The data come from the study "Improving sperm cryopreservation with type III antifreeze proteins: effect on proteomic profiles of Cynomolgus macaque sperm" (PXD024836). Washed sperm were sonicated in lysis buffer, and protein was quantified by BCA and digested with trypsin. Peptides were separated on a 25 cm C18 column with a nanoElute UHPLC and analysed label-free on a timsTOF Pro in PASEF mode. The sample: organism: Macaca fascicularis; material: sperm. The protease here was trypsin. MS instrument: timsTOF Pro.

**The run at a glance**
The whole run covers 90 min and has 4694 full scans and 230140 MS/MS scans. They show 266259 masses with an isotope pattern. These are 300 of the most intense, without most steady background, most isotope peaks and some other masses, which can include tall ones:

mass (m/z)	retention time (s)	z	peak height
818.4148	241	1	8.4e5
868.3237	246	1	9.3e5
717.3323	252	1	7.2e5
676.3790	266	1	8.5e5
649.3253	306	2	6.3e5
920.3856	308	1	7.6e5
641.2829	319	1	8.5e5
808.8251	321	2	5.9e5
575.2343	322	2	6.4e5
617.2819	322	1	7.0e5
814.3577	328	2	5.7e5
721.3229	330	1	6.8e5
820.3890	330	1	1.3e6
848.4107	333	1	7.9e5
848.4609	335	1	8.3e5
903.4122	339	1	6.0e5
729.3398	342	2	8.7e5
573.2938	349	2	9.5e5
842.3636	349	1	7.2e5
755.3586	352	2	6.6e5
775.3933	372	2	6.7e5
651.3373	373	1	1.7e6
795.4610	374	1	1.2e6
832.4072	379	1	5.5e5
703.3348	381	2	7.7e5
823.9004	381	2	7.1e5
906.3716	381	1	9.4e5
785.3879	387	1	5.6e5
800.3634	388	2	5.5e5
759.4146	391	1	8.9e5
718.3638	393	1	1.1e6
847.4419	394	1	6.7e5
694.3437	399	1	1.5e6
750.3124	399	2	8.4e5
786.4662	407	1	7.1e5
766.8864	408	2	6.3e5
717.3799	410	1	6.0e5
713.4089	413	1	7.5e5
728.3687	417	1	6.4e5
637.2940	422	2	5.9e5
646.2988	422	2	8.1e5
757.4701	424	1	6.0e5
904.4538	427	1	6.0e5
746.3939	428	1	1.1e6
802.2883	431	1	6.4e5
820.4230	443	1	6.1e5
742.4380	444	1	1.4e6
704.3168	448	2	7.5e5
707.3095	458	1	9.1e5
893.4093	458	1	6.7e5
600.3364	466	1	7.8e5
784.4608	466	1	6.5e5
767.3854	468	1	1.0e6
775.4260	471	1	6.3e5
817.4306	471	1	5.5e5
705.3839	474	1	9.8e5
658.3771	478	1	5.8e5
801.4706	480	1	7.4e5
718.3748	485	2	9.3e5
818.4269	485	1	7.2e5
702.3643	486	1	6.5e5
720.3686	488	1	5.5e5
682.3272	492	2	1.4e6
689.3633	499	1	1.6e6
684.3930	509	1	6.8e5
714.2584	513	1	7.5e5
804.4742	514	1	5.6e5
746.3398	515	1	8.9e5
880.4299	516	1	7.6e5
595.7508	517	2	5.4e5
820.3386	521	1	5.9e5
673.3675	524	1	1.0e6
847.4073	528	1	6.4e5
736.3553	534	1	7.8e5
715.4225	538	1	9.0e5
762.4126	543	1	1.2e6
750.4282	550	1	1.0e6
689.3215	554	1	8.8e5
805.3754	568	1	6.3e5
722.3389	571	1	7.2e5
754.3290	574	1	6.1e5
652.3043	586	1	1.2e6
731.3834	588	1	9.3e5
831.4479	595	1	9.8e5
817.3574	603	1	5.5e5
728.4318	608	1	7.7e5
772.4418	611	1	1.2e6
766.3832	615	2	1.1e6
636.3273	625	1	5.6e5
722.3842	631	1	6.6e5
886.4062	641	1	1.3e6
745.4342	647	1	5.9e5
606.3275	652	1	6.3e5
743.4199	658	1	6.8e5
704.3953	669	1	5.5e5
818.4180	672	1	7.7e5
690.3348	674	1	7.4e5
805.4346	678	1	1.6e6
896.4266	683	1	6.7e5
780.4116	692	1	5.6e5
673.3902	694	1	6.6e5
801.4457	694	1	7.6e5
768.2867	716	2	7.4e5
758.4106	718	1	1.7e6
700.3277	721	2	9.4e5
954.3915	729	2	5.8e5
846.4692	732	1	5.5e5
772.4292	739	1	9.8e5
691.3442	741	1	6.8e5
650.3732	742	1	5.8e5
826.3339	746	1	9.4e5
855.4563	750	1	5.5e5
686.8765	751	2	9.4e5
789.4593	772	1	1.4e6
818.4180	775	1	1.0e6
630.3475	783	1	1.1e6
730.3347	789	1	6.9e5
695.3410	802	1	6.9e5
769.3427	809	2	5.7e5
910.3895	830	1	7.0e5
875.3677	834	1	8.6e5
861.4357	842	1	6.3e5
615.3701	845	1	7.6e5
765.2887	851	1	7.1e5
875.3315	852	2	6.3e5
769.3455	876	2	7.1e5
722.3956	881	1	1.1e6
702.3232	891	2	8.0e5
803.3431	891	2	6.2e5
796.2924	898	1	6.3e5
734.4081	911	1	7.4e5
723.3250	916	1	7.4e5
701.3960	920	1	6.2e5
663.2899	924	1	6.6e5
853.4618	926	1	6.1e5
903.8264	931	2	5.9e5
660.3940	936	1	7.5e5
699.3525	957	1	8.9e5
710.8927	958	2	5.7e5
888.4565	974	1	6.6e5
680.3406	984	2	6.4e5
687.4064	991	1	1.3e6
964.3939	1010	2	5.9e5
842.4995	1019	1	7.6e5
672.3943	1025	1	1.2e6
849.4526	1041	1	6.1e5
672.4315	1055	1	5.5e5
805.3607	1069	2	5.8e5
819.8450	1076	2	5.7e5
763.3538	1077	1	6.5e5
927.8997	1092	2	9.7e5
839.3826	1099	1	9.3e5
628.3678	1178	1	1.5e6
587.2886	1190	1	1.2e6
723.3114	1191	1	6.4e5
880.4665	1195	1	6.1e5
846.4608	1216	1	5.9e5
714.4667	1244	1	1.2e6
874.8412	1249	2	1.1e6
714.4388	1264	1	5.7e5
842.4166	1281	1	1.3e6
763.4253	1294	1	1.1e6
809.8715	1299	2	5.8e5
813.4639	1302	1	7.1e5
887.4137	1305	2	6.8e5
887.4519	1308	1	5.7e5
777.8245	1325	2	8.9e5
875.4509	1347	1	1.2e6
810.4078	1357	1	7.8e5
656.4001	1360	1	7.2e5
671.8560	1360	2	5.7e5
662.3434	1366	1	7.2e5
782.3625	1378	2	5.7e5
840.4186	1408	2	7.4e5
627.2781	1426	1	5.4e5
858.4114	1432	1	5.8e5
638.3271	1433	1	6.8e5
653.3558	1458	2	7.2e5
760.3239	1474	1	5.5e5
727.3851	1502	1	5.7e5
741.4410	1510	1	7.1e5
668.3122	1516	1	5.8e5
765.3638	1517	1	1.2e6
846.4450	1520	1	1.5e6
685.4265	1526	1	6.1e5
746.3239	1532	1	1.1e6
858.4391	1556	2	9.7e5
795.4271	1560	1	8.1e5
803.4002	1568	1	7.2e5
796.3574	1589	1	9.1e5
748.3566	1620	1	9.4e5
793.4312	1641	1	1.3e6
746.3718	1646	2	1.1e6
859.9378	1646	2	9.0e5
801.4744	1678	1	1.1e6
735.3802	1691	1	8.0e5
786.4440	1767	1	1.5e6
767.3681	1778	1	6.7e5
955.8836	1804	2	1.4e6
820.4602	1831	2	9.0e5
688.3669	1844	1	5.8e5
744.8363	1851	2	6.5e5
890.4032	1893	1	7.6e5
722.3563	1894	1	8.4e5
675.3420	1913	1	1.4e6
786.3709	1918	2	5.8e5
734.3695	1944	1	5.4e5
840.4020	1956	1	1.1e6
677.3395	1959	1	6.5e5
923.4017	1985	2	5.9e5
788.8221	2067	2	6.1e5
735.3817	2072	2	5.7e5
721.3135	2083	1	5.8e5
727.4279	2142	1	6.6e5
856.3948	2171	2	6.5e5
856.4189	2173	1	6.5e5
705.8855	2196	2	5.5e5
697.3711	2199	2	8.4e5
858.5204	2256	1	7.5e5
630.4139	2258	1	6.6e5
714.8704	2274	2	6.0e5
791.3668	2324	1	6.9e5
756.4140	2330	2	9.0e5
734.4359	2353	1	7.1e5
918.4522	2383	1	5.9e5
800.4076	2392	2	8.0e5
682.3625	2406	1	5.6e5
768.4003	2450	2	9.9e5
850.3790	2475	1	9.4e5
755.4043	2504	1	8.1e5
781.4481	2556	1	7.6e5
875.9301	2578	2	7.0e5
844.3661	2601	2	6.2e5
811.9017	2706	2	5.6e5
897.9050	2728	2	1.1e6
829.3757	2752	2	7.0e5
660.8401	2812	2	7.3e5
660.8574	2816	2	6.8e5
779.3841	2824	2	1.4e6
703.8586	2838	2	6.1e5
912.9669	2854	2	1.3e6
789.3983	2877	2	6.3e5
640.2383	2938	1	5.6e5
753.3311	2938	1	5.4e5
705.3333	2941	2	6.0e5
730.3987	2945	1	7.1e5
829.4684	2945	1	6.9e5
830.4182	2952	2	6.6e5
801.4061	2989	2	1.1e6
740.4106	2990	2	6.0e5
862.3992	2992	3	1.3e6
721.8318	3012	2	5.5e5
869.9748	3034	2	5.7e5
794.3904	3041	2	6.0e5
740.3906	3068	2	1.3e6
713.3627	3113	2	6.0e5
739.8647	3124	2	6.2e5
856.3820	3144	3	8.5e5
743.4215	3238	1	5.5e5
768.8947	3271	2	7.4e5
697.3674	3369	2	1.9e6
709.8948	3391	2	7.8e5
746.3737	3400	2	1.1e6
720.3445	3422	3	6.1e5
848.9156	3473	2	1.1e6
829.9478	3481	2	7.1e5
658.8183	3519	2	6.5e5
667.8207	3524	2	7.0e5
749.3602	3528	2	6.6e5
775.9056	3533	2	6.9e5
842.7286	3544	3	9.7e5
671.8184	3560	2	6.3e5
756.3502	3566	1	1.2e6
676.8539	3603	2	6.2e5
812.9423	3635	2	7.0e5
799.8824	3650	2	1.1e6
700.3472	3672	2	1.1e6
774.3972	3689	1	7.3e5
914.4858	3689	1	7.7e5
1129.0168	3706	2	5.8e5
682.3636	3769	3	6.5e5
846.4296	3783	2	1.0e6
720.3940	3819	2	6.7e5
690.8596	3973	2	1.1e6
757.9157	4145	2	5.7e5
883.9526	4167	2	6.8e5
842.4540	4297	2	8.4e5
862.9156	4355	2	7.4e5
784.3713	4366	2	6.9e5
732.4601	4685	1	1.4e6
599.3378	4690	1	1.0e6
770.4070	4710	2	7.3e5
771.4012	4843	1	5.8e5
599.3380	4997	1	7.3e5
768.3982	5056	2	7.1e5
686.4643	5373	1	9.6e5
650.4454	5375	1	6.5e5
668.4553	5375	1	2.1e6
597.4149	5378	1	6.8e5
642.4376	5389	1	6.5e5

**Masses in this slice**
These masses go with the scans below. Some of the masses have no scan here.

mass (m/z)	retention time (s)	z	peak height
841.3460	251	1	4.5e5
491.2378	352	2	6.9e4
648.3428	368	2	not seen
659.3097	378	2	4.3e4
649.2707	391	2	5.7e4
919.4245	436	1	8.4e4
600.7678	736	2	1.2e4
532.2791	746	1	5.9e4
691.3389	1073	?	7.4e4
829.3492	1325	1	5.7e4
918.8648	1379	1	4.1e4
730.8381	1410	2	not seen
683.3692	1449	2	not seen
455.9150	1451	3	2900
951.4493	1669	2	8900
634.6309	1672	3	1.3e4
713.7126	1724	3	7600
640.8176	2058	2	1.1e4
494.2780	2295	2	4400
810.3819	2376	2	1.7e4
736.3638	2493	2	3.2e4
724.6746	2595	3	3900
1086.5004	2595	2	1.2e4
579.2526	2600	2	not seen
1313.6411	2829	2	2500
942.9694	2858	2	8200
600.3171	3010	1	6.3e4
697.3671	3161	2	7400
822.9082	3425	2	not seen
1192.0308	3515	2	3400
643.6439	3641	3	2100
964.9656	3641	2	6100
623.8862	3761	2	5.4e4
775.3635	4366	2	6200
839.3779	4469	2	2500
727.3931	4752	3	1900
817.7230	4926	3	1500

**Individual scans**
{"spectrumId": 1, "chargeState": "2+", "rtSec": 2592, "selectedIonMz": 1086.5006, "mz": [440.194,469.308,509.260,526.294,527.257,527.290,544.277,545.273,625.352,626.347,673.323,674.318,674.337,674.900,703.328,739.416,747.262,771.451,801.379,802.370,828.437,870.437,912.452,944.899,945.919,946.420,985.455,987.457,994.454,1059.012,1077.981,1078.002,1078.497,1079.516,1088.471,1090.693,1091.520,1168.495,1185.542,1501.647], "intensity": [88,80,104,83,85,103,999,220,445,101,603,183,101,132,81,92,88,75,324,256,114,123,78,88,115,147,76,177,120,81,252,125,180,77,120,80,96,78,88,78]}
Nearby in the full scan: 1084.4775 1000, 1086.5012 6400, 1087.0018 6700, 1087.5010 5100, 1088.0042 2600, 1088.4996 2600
First choice: ALVQNVNMDEAWQEPGQSR
Match confidence: near certain
Alternative assignments: none
Assignments: b5-NH3 at 509.260 | b5 at 526.294 | y5-NH3 at 527.257 | y5 at 544.277 | b6 at 625.352 | y6 at 673.323 | b7 at 739.416 | y7 at 801.379 | b8 at 870.437 | y16++ at 944.899 | y17-H2O++ at 985.455 | y8 at 987.457 | y17++ at 994.454 | p-NH3++ at 1078.002 | p-NH3++ isotope at 1078.497 | b11 at 1185.542

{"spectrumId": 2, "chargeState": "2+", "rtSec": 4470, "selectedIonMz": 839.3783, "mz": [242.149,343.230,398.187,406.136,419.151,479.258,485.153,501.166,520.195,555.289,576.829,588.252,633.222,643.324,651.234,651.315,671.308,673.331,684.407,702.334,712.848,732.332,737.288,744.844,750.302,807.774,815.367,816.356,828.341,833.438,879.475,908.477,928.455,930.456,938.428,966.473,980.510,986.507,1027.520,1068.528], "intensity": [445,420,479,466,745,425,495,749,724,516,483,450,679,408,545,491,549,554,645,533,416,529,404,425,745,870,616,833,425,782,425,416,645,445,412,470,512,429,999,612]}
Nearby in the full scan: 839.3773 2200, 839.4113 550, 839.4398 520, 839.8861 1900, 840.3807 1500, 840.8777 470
First choice: MLLDPMGGIVMTNDGN
Match confidence: very likely
Alternative assignments: none
Assignments: y4 at 419.151 | y5 at 520.195 | int. PMGGIV at 555.289 | y6-H2O at 633.222 | y6 at 651.234 | y7 at 750.302 | b8 at 815.367 | b9 at 928.455 | b10 at 1027.520

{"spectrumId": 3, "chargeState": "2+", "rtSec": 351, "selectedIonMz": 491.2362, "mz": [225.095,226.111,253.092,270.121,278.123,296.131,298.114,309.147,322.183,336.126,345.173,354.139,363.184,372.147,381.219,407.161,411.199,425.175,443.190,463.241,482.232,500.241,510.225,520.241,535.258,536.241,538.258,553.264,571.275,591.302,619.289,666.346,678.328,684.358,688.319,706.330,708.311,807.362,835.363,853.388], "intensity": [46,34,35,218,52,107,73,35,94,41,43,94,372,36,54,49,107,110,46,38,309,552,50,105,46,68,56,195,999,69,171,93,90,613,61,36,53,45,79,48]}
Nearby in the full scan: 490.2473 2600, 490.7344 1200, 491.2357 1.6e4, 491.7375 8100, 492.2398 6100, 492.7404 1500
First choice: (pyro)-EWIAHSEK
Match confidence: likely
Alternative assignments: none
Assignments: int. HS at 225.095 | a2 at 270.121 | int. AHS-H2O at 278.123 | int. AHS at 296.131 | b2 at 298.114 | int. IAH at 322.183 | int. HSE-H2O at 336.126 | y3-H2O at 345.173 | int. HSE at 354.139 | y3 at 363.184 | b3 at 411.199 | int. AHSE at 425.175 | b4 at 482.232 | y4 at 500.241 | y5-H2O at 553.264 | y5 at 571.275 | b5 at 619.289 | y6-H2O at 666.346 | a6 at 678.328 | y6 at 684.358 | b6-H2O at 688.319 | b6 at 706.330 | a7 at 807.362 | b7 at 835.363

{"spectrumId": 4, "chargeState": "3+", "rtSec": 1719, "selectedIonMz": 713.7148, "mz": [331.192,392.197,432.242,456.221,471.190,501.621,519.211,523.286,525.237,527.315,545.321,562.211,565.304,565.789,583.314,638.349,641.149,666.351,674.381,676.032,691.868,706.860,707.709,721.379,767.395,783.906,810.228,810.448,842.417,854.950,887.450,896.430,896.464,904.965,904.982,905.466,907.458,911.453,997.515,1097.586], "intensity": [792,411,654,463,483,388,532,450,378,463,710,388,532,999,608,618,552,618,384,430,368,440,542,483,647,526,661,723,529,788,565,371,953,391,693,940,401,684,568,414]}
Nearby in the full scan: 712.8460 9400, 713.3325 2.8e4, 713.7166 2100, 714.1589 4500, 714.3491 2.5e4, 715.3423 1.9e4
First choice: DRPITASTSLSLSHQLTPSK
Match confidence: very likely
Alternative assignments: none
Assignments: y3 at 331.192 | y4 at 432.242 | b9-H2O++ at 456.221 | y5-H2O at 527.315 | y5 at 545.321 | b11++ at 565.304 | b5 at 583.314 | p-H2O+++ at 707.709 | y7 at 810.448 | b8 at 842.417 | b17-NH3++ at 896.464 | b17++ at 904.982 | b9-H2O at 911.453 | y10 at 1097.586

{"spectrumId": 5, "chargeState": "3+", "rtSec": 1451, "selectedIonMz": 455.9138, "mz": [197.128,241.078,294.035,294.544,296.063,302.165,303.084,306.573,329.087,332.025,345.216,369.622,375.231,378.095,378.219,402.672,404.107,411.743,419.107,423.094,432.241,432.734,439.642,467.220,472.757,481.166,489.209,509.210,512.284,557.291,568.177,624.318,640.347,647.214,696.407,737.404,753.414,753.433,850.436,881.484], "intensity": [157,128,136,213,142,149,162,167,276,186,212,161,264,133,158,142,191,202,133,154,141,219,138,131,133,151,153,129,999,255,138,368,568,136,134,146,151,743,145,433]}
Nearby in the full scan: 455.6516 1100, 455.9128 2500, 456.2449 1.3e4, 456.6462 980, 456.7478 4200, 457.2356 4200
First choice: LEELQLQHSLR
Match confidence: near certain
Alternative assignments: none
Assignments: y3 at 375.231 | y7-H2O++ at 432.241 | y7-NH3++ at 432.734 | y4 at 512.284 | y5 at 640.347 | y6 at 753.433 | y7 at 881.484

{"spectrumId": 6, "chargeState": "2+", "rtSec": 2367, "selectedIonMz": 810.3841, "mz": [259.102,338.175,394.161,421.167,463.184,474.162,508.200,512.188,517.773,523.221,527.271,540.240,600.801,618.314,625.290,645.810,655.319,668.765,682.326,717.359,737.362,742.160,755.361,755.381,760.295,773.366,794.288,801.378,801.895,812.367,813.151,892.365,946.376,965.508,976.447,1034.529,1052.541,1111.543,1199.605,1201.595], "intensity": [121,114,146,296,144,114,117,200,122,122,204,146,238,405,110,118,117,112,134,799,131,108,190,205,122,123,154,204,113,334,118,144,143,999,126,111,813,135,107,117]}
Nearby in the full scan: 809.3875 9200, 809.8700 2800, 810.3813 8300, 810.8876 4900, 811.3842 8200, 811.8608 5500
First choice: ADAYFSPIHSQLDR
Match confidence: very likely
Alternative assignments: none
Assignments: b4 at 421.167 | y9-H2O++ at 517.773 | y5 at 618.314 | y12++ at 717.359 | y6-H2O at 737.362 | y6 at 755.381 | p-H2O++ at 801.378 | y8 at 965.508 | y9-H2O at 1034.529 | y9 at 1052.541 | y10 at 1199.605

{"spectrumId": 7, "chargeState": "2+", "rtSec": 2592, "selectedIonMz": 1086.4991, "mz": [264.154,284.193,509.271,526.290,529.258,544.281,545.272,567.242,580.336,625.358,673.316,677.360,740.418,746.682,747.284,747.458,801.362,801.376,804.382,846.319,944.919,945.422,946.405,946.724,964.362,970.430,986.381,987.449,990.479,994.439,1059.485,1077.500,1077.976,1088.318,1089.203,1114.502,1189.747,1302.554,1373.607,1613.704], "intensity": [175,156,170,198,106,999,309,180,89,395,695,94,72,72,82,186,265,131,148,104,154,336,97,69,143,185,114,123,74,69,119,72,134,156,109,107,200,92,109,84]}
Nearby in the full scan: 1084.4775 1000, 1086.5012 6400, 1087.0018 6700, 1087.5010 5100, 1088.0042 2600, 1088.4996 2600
The same precursor as scan 1 and at about the same time. Recurring here: scan 1's b5, b6, y5, y6, y7, y8 and y17++.
First choice: ALVQNVNMDEAWQEPGQSR
Match confidence: near certain
Alternative assignments: none
Assignments: b3 at 284.193 | b5 at 526.290 | y5 at 544.281 | b6 at 625.358 | y6 at 673.316 | y7 at 801.376 | y8-NH3 at 970.430 | y8 at 987.449 | y17++ at 994.439 | p-H2O++ at 1077.500 | p-NH3++ at 1077.976 | b10 at 1114.502 | y11 at 1302.554

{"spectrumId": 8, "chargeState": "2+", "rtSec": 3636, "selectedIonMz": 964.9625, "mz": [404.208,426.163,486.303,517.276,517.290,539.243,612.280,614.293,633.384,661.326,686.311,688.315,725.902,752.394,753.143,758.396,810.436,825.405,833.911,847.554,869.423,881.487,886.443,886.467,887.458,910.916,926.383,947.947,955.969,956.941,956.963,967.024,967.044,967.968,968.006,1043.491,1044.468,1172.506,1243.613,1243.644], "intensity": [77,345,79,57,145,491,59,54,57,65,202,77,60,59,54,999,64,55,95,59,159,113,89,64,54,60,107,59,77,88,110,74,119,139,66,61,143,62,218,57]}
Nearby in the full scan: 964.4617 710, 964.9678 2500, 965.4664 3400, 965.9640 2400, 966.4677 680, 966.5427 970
First choice: DFYLFGSNVQPGSIEQK
Match confidence: near certain
Alternative assignments: none
Assignments: y3 at 404.208 | b3 at 426.163 | y4 at 517.290 | b4 at 539.243 | b5 at 686.311 | y14++ at 752.394 | y7 at 758.396 | y15-NH3++ at 825.405 | y15++ at 833.911 | y8-NH3 at 869.423 | y8 at 886.467 | b8-H2O at 926.383 | p-H2O++ at 955.969 | b9 at 1043.491 | y12 at 1243.613

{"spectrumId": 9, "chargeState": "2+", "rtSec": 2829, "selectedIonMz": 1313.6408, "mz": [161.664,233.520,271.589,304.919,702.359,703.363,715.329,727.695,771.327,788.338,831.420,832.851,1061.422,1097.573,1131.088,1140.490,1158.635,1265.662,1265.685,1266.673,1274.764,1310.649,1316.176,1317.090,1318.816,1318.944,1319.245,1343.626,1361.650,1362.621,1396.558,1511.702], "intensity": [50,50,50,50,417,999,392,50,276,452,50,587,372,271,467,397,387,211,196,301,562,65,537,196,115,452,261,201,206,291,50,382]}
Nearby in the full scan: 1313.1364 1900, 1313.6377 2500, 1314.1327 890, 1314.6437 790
First choice: GDTPASSTAGDTLSVPAPAVQPEESLK selected as M+1
Match confidence: toss-up
Alternative assignments: none
Assignments: y6 at 702.359 | y6 isotope at 703.363 | b9 at 788.338 | b12 at 1061.422 | y10 at 1097.573 | y12 at 1265.662 | y12 isotope at 1266.673

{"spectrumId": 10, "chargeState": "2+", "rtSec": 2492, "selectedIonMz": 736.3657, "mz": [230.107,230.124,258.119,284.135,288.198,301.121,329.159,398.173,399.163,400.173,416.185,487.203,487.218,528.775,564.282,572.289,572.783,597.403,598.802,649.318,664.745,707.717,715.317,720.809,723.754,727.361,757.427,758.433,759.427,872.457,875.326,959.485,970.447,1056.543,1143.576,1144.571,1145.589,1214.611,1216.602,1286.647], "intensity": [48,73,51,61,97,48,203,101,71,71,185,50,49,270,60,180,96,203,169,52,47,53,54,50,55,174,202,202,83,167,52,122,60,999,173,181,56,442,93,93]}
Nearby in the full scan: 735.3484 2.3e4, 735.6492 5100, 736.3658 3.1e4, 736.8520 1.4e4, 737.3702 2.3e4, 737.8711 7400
First choice: WAASPSDC(cam)PLVLR
Match confidence: near certain
Alternative assignments: none
Assignments: a2 at 230.124 | b2 at 258.119 | y2 at 288.198 | b3 at 329.159 | b4-H2O at 398.173 | b4 at 416.185 | y9++ at 528.775 | y10++ at 572.289 | y5 at 597.403 | y11-H2O++ at 598.802 | p-H2O++ at 727.361 | y6 at 757.427 | y7 at 872.457 | b8 at 875.326 | y8 at 959.485 | y9 at 1056.543 | y10 at 1143.576 | y10 isotope at 1144.571 | y11 at 1214.611

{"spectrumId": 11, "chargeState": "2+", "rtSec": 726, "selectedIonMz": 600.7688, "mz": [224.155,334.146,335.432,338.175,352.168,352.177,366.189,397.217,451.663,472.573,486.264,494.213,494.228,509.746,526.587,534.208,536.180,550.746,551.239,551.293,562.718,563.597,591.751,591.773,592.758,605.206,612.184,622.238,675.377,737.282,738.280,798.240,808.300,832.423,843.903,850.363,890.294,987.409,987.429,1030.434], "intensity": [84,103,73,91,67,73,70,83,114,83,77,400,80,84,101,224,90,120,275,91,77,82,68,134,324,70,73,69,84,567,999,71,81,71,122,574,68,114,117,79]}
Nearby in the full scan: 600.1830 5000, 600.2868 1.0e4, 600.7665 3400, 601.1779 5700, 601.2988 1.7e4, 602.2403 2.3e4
First choice: VNHLSC(cam)DEAR
Match confidence: near certain
Alternative assignments: none
Assignments: b3-NH3 at 334.146 | y8++ at 494.213 | y9++ at 551.239 | b5 at 551.293 | p-H2O++ at 591.773 | y6 at 737.282 | y7 at 850.363 | y8 at 987.429

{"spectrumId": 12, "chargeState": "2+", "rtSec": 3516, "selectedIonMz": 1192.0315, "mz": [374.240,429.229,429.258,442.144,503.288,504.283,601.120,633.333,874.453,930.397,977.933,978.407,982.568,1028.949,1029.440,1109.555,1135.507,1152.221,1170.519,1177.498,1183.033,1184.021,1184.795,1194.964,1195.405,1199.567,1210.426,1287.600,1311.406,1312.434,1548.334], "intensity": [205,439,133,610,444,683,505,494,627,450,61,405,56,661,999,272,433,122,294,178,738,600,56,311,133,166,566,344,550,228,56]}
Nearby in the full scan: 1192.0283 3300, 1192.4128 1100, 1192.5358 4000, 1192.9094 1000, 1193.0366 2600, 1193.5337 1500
First choice: IVDTPC(cam)NEMNTDTFLEEINK
Match confidence: toss-up
Alternative assignments: none
Assignments: y3 at 374.240 | b4 at 429.229 | y4 at 503.288 | y7-H2O at 874.453 | y16++ at 977.933 | y19++ at 1135.507 | p-H2O++ at 1183.033

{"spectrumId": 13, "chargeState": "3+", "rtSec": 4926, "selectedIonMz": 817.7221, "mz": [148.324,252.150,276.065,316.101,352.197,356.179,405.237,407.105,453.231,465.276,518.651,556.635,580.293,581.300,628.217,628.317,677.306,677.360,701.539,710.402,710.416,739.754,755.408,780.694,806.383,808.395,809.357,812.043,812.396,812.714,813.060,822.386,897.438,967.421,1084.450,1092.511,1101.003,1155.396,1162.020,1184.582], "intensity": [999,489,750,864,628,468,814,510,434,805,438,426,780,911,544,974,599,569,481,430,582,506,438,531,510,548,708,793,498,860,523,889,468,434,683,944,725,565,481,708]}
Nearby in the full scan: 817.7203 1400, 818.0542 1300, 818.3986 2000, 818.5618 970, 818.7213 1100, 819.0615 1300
First choice: LHTLDPMC(cam)DIAEDMVHAILEK
Match confidence: very likely
Alternative assignments: none
Assignments: b3 at 352.197 | y7++ at 405.237 | int. MC(cam)D at 407.105 | b4 at 465.276 | b5 at 580.293 | y11++ at 628.317 | b6 at 677.360 | y6 at 710.416 | b7 at 808.395 | p-NH3+++ at 812.043 | y14++ at 822.386 | y19-NH3++ at 1092.511 | y19++ at 1101.003 | y10 at 1184.582

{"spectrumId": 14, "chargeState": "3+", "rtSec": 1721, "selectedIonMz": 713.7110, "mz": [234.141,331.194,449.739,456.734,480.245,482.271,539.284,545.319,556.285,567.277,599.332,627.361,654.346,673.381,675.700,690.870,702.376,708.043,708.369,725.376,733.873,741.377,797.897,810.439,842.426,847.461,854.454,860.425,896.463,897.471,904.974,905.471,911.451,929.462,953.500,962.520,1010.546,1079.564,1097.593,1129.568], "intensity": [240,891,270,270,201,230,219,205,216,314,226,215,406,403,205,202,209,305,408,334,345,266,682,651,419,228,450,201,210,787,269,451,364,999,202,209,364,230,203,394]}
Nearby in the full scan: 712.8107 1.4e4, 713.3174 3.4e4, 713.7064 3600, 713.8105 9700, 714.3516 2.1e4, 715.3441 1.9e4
Same precursor as scan 4 and at about the same time. Shared peaks include that scan's b8, b17++, y3, y5, y7 and y10.
First choice: DRPITASTSLSLSHQLTPSK
Match confidence: near certain
Alternative assignments: none
Assignments: y2 at 234.141 | y3 at 331.194 | b4 at 482.271 | y5 at 545.319 | b11-H2O++ at 556.285 | b6 at 654.346 | y6 at 673.381 | y13-H2O++ at 690.870 | p-NH3+++ at 708.043 | b14-NH3++ at 725.376 | b14++ at 733.873 | b7 at 741.377 | b15++ at 797.897 | y7 at 810.439 | b8 at 842.426 | b16++ at 854.454 | b17-NH3++ at 896.463 | y8 at 897.471 | b17++ at 904.974 | b17++ isotope at 905.471 | b9-H2O at 911.451 | b9 at 929.462 | b18++ at 953.500 | y9 at 1010.546 | y10-H2O at 1079.564 | y10 at 1097.593 | b11 at 1129.568

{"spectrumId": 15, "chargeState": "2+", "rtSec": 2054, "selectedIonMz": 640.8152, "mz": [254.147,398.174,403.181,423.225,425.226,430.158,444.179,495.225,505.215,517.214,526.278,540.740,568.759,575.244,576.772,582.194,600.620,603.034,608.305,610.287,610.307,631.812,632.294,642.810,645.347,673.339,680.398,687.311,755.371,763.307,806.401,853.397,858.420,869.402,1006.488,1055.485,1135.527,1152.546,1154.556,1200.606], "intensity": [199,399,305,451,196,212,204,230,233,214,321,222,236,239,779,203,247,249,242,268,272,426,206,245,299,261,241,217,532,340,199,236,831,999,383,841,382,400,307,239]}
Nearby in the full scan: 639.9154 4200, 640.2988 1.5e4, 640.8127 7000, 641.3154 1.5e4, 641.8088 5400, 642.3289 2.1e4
First choice: KPWNFGQFEK
Match confidence: near certain
Alternative assignments: none
Assignments: y3 at 423.225 | int. WNFG at 505.215 | b4 at 526.278 | y9++ at 576.772 | y5 at 608.305 | p-H2O++ at 631.812 | a5 at 645.347 | b5 at 673.339 | y6 at 755.371 | b7 at 858.420 | y7 at 869.402 | y8 at 1055.485 | y9-NH3 at 1135.527 | y9 at 1152.546

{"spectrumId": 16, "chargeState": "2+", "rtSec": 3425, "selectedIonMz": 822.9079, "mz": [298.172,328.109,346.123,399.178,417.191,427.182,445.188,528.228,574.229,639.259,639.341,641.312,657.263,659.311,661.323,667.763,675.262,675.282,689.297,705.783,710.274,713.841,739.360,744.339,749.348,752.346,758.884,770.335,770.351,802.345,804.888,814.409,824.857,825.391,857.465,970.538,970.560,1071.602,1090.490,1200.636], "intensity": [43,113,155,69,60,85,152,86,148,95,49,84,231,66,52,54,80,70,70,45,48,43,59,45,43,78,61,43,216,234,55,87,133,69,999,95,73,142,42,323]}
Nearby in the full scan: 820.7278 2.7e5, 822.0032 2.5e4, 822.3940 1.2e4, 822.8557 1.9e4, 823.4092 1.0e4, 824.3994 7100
First choice: ETDVETIPEILETR
Match confidence: very likely
Alternative assignments: none
Assignments: b3-H2O at 328.109 | b3 at 346.123 | b4-H2O at 427.182 | b4 at 445.188 | b5 at 574.229 | b6-H2O at 657.263 | b6 at 675.282 | b7-H2O at 770.351 | p-NH3++ at 814.409 | y7 at 857.465 | y8 at 970.560 | y9 at 1071.602 | y10 at 1200.636

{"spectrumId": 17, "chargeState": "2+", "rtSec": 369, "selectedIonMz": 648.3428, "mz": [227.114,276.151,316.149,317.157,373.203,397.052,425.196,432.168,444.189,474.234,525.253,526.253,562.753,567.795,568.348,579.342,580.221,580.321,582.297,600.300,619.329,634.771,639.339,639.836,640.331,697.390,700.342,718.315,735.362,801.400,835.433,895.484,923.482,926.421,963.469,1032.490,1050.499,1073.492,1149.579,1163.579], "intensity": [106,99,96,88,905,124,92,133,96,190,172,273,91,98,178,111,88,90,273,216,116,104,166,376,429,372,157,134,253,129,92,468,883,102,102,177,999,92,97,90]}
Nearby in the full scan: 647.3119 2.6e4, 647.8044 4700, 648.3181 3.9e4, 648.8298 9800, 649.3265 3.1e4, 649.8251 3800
First choice: QRPITTPEPEK
Match confidence: near certain
Alternative assignments: none
Assignments: y2 at 276.151 | y3 at 373.203 | int. TPEP at 425.196 | p-H2O++ at 639.339 | p-NH3++ at 639.836 | b6 at 697.390 | y6 at 700.342 | y7 at 801.400 | a8 at 895.484 | b8 at 923.482 | b10 at 1149.579

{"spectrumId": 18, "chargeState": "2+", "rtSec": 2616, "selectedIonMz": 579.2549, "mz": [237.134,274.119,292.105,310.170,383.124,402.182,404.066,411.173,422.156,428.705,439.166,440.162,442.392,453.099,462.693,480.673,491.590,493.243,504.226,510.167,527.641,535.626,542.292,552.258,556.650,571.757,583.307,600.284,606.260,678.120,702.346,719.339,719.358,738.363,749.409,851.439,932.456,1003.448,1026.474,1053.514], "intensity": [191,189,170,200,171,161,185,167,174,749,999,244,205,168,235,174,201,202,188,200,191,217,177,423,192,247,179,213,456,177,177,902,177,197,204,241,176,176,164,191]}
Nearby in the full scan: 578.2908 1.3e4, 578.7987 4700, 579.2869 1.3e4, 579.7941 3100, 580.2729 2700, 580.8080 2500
First choice: DWHLWYTH
Match confidence: toss-up
Alternative assignments: none
Assignments: a2 at 274.119 | y3-H2O at 402.182 | a3 at 411.173 | y6++ at 428.705 | b3 at 439.166 | b4 at 552.258 | int. HLWY at 600.284 | y4 at 606.260 | y5 at 719.358

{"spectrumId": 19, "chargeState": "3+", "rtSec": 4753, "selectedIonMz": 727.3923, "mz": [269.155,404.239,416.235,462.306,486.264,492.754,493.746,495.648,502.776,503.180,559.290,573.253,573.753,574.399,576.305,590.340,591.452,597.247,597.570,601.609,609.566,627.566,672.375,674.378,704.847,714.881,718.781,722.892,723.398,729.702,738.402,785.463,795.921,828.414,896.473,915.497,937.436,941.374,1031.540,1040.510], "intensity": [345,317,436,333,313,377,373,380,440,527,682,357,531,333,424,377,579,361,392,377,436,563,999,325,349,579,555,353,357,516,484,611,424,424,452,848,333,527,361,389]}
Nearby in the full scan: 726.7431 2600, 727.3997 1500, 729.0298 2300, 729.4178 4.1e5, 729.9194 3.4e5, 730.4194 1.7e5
First choice: AILQFYPK(carb)YVELINQAAR
Match confidence: long shot
Alternative assignments: none
Assignments: b8++ at 502.776 | y5 at 559.290 | y6 at 672.375 | y11++ at 674.378 | y12++ at 722.892 | y12++ isotope at 723.398 | y7 at 785.463 | y13-NH3++ at 795.921 | y8-H2O at 896.473

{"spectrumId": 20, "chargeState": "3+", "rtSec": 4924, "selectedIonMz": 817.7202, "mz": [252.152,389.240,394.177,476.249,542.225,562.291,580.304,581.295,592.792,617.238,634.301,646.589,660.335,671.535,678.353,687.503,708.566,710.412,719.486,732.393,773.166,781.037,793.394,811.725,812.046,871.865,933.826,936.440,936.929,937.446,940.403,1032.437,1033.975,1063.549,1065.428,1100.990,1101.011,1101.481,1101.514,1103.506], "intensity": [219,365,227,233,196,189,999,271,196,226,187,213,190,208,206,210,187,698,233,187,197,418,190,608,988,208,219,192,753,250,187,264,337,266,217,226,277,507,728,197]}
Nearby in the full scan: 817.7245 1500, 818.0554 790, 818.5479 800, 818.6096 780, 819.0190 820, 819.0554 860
The same precursor as scan 13 and at about the same time. Shared peaks include that scan's b5, y6 and y19++.
First choice: LHTLDPMC(cam)DIAEDMVHAILEK
Match confidence: very likely
Alternative assignments: none
Assignments: y3 at 389.240 | b9++ at 542.225 | b5-H2O at 562.291 | b5 at 580.304 | y10++ at 592.792 | int. PMC(cam)DI at 617.238 | b11++ at 634.301 | y6 at 710.412 | p-H2O+++ at 811.725 | p-NH3+++ at 812.046 | y16++ at 936.440 | b9-H2O at 1065.428 | y19++ at 1101.011

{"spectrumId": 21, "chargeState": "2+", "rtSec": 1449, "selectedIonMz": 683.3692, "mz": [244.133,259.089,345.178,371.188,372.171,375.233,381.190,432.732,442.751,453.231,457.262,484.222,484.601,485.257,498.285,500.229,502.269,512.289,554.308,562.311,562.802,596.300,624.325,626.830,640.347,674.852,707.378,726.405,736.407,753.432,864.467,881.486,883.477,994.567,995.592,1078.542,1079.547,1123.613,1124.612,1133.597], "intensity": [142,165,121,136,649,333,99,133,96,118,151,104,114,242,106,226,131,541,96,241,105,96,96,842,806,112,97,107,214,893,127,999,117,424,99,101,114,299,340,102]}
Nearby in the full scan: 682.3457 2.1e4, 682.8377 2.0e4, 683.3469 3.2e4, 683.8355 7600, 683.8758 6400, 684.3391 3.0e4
Same neutral mass as scan 5, at another charge and at about the same time. Shared peaks include that scan's y3, y4, y5, y6 and y7.
First choice: LEELQLQHSLR
Match confidence: near certain
Alternative assignments: none
Assignments: int. EE at 259.089 | int. ELQ at 371.188 | b3 at 372.171 | y3 at 375.233 | y7-NH3++ at 432.732 | a4 at 457.262 | b4 at 485.257 | int. EELQ at 500.229 | y4 at 512.289 | y9++ at 562.311 | y10++ at 626.830 | y5 at 640.347 | p-NH3++ at 674.852 | b6 at 726.405 | y6-NH3 at 736.407 | y6 at 753.432 | y7-NH3 at 864.467 | y7 at 881.486 | y8 at 994.567 | b9 at 1078.542 | b9 isotope at 1079.547 | y9 at 1123.613 | y9 isotope at 1124.612

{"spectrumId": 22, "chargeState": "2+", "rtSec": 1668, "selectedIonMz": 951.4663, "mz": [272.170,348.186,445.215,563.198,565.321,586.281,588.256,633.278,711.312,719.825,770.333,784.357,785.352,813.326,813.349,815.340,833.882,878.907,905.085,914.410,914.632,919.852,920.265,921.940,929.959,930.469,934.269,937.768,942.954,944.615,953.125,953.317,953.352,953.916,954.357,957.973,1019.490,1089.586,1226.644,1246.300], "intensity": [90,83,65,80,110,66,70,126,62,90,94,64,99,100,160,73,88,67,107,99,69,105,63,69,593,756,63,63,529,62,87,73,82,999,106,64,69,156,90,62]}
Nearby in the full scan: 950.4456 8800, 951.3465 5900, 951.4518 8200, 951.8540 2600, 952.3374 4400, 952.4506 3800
First choice: C(cam)AK(carb)C(cam)LHPLANETFVAK
Match confidence: long shot
Alternative assignments: none
Assignments: int. TFV at 348.186 | b4 at 563.198 | y5 at 565.321 | b12-NH3++ at 711.312 | b12++ at 719.825 | b13-H2O++ at 784.357 | a6 at 785.352 | b6 at 813.349 | b14-H2O++ at 833.882 | p-NH3++ at 942.954 | y10 at 1089.586 | y11 at 1226.644

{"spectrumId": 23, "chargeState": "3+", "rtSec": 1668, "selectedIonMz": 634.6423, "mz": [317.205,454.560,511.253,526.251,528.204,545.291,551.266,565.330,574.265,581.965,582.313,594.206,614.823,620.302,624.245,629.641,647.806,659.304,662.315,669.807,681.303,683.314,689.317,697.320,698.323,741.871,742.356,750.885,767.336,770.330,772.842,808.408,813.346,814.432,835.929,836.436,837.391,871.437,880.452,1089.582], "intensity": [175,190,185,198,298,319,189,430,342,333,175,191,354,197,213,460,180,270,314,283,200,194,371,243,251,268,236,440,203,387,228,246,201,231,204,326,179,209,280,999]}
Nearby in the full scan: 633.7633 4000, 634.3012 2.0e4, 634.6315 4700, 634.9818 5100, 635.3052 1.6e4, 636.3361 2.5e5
First choice: C(cam)AK(carb)C(cam)LHPLANETFVAK
Match confidence: toss-up
Alternative assignments: none
Assignments: y10++ at 545.291 | y5 at 565.330 | y13-NH3++ at 741.871 | y7 at 808.408 | b6 at 813.346 | y14++ at 835.929 | y14++ isotope at 836.436 | y15++ at 871.437 | y10 at 1089.582

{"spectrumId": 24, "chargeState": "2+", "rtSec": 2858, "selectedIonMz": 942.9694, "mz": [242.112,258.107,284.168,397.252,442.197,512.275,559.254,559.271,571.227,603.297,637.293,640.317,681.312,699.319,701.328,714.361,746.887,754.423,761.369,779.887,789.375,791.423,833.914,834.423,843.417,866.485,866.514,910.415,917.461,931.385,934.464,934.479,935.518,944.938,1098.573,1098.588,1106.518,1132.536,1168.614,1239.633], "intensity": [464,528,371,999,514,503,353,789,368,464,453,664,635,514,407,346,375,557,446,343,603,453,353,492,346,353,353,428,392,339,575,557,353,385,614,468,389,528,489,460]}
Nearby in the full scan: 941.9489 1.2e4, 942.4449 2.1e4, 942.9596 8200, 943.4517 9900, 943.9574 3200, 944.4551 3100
First choice: SLEQTSAAC(cam)ALLQDLHK
Match confidence: near certain
Alternative assignments: none
Assignments: y2 at 284.168 | y3 at 397.252 | y4 at 512.275 | b5 at 559.271 | b7-H2O at 699.319 | y13++ at 714.361 | y15-H2O++ at 833.914 | y15-H2O++ isotope at 834.423 | y7 at 866.514 | b9-NH3 at 931.385 | p-NH3++ at 934.464 | b11 at 1132.536 | y10 at 1168.614 | y11 at 1239.633

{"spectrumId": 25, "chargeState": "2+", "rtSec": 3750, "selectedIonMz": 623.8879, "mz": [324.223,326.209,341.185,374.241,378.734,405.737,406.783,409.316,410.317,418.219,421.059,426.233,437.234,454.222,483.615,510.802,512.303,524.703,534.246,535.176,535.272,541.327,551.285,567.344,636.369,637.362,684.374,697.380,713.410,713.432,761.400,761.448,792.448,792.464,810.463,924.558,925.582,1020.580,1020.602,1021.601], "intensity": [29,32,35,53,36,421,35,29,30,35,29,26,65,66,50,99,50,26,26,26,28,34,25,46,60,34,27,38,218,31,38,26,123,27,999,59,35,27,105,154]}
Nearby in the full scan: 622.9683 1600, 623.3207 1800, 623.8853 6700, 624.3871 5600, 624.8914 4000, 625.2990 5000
First choice: LLPLPPLENLK
Match confidence: near certain
Alternative assignments: none
Assignments: b3 at 324.223 | y3 at 374.241 | y7++ at 405.737 | int. PPLE at 437.234 | int. PLEN at 454.222 | y9++ at 510.802 | y10++ at 567.344 | y6 at 713.410 | y7-H2O at 792.464 | y7 at 810.463 | y9 at 1020.602

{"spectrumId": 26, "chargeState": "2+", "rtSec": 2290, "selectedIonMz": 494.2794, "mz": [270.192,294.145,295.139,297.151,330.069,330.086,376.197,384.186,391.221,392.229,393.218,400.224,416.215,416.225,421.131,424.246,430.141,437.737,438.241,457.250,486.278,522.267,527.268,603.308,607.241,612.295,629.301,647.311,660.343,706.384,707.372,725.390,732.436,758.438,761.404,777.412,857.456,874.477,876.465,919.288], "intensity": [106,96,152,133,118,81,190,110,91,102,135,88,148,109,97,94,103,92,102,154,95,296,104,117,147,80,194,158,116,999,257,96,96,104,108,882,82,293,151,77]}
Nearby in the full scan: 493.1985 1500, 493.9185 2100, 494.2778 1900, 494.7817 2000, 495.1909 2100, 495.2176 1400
First choice: IPAALEAFR
Match confidence: near certain
Alternative assignments: none
Assignments: y3-NH3 at 376.197 | y3 at 393.218 | y8++ at 437.737 | y8++ isotope at 438.241 | y4 at 522.267 | y6 at 706.384 | y7 at 777.412 | y8-NH3 at 857.456 | y8 at 874.477

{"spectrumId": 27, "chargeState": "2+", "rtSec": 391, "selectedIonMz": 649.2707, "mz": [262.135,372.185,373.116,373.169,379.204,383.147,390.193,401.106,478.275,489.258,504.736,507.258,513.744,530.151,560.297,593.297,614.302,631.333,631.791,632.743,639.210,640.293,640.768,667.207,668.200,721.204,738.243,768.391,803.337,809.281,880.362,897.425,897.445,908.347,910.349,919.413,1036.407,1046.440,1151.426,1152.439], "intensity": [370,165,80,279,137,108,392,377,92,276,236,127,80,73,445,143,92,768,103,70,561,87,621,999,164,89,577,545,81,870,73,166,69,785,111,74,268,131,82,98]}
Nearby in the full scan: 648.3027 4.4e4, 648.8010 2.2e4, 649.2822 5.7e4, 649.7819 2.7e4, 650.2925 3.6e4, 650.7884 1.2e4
First choice: C(pyrocam)EQEHAAVQDK
Match confidence: likely
Alternative assignments: none
Assignments: y2 at 262.135 | y3-H2O at 372.185 | a3 at 373.116 | y3-NH3 at 373.169 | int. HAAV at 379.204 | y3 at 390.193 | b3 at 401.106 | y4 at 489.258 | y9-NH3++ at 504.736 | b4 at 530.151 | y5 at 560.297 | y6-NH3 at 614.302 | y6 at 631.333 | a5 at 639.210 | b5 at 667.207 | b6 at 738.243 | y7 at 768.391 | b7 at 809.281 | y8 at 897.445 | b8 at 908.347 | b9 at 1036.407 | b10 at 1151.426 | b10 isotope at 1152.439

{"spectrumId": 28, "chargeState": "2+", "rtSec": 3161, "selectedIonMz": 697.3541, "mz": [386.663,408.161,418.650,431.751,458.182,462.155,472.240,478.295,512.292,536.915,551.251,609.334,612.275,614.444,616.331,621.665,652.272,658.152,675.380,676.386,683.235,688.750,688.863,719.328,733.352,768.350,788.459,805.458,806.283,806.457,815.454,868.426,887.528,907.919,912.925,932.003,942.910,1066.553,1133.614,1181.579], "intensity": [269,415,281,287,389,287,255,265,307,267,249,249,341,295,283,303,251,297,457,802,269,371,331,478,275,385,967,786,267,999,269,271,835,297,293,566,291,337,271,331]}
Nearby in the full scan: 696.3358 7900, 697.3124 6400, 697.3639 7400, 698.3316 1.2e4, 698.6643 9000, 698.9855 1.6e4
First choice: SSSNMVIMLIGNK
Match confidence: toss-up
Alternative assignments: none
Assignments: y6 at 675.380 | p-NH3++ at 688.863 | b7 at 719.328 | y7 at 788.459 | y8 at 887.528

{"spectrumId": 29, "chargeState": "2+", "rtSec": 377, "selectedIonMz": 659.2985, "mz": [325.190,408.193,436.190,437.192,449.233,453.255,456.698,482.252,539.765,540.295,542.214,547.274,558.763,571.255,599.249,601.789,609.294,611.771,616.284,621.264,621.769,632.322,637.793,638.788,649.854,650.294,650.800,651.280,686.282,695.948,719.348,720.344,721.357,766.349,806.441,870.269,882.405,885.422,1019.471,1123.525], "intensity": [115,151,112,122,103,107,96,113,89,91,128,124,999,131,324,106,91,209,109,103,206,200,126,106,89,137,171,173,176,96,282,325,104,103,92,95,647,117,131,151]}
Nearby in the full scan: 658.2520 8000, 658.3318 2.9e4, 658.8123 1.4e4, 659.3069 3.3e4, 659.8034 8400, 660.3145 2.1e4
First choice: SNPHYSPETSAK
Match confidence: near certain
Alternative assignments: none
Assignments: a4 at 408.193 | b4 at 436.190 | b8++ at 456.698 | b10-NH3++ at 542.214 | y10++ at 558.763 | a5 at 571.255 | b5 at 599.249 | y6 at 632.322 | p-H2O++ at 650.294 | p-H2O++ isotope at 650.800 | b6 at 686.282 | y7 at 719.348 | y8 at 882.405 | y9 at 1019.471

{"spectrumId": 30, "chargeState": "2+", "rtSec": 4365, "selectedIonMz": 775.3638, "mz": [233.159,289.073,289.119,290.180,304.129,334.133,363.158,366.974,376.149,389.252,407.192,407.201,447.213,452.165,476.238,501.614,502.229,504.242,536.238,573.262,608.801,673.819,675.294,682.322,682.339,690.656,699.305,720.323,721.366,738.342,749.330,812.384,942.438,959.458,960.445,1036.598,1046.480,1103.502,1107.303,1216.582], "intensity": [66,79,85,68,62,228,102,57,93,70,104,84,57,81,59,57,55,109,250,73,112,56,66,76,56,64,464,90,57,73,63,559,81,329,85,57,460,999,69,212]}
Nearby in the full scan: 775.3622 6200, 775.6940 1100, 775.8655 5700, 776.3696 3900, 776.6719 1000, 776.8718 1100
First choice: DAFLGSFLYEYS(-h2o)R
Match confidence: likely
Alternative assignments: DAFLGSFLYE(-h2o)YSR [long shot]
These differ only in where the modification sits.
Assignments for the first candidate: b3 at 334.133 | y3 at 407.201 | b4 at 447.213 | b5 at 504.242 | y4 at 536.238 | b6-H2O at 573.262 | y10++ at 608.801 | y11-NH3++ at 673.819 | y11++ at 682.339 | y5 at 699.305 | b7-H2O at 720.323 | b7 at 738.342 | y6 at 812.384 | y7-NH3 at 942.438 | y7 at 959.458 | y8 at 1046.480 | y9 at 1103.502 | y10 at 1216.582

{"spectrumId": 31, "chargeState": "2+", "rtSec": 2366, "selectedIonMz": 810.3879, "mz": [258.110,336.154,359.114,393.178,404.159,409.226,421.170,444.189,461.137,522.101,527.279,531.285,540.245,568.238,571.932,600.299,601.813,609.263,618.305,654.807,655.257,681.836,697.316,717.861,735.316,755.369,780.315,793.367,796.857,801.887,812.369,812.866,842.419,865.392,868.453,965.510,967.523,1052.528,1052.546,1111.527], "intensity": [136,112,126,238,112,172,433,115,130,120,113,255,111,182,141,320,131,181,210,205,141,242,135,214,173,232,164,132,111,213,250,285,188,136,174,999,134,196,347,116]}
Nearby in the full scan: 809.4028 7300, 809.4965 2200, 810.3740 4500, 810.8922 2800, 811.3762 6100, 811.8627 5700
Same precursor as scan 6 and at about the same time. Shared peaks include that scan's b4, y5, y6, y8 and y9.
First choice: ADAYFSPIHSQLDR
Match confidence: near certain
Alternative assignments: none
Assignments: b3 at 258.110 | b4 at 421.170 | y4 at 531.285 | a5 at 540.245 | b5 at 568.238 | y5-H2O at 600.299 | y5 at 618.305 | b6 at 655.257 | y11++ at 681.836 | y6 at 755.369 | p-NH3++ at 801.887 | b8 at 865.392 | y7 at 868.453 | y8 at 965.510 | y9 at 1052.546

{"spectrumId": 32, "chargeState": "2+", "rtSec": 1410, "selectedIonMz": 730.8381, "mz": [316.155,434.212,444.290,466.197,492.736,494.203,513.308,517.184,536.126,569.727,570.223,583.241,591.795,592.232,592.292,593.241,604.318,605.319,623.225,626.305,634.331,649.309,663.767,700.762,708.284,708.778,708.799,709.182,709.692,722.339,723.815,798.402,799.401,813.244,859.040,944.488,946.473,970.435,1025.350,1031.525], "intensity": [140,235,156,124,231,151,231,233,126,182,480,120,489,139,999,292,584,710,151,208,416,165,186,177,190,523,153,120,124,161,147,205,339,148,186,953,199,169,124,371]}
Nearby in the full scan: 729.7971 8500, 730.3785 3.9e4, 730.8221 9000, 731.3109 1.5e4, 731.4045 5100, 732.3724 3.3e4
First choice: DGEQSPNVSLMQR
Match confidence: very likely
Alternative assignments: none
Assignments: y3 at 434.212 | b5 at 517.184 | y5 at 634.331 | p-NH3++ at 722.339 | y8 at 944.488 | y9 at 1031.525

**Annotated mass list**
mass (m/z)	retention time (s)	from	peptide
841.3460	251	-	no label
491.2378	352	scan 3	(pyro)-EWIAHSEK (uncertain)
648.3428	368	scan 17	QRPITTPEPEK
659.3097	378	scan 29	SNPHYSPETSAK
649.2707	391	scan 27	C(pyrocam)EQEHAAVQDK (uncertain)
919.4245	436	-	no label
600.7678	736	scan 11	VNHLSC(cam)DEAR
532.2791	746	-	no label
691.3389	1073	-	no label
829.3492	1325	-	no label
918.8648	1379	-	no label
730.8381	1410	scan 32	DGEQSPNVSLMQR
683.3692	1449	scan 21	LEELQLQHSLR
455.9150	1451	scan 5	LEELQLQHSLR
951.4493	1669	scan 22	C(cam)AK(carb)C(cam)LHPLANETFVAK (only a guess)
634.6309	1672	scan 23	C(cam)AK(carb)C(cam)LHPLANETFVAK (only a guess)
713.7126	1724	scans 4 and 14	DRPITASTSLSLSHQLTPSK
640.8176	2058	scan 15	KPWNFGQFEK
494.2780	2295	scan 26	IPAALEAFR
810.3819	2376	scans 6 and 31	ADAYFSPIHSQLDR
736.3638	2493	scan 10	WAASPSDC(cam)PLVLR
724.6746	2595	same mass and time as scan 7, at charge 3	ALVQNVNMDEAWQEPGQSR
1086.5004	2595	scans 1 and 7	ALVQNVNMDEAWQEPGQSR
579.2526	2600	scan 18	DWHLWYTH (only a guess)
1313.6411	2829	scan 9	GDTPASSTAGDTLSVPAPAVQPEESLK selected as M+1 (uncertain)
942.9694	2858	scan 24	SLEQTSAAC(cam)ALLQDLHK
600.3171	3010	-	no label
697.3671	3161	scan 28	SSSNMVIMLIGNK (only a guess)
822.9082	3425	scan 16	ETDVETIPEILETR
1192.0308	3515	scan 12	IVDTPC(cam)NEMNTDTFLEEINK (uncertain)
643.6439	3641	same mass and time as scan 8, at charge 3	DFYLFGSNVQPGSIEQK
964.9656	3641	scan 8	DFYLFGSNVQPGSIEQK
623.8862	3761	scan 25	LLPLPPLENLK
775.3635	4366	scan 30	DAFLGSFLYEYS(-h2o)R (site uncertain)
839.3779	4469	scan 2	MLLDPMGGIVMTNDGN
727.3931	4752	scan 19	AILQFYPK(carb)YVELINQAAR (only a guess)
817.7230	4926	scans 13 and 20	LHTLDPMC(cam)DIAEDMVHAILEK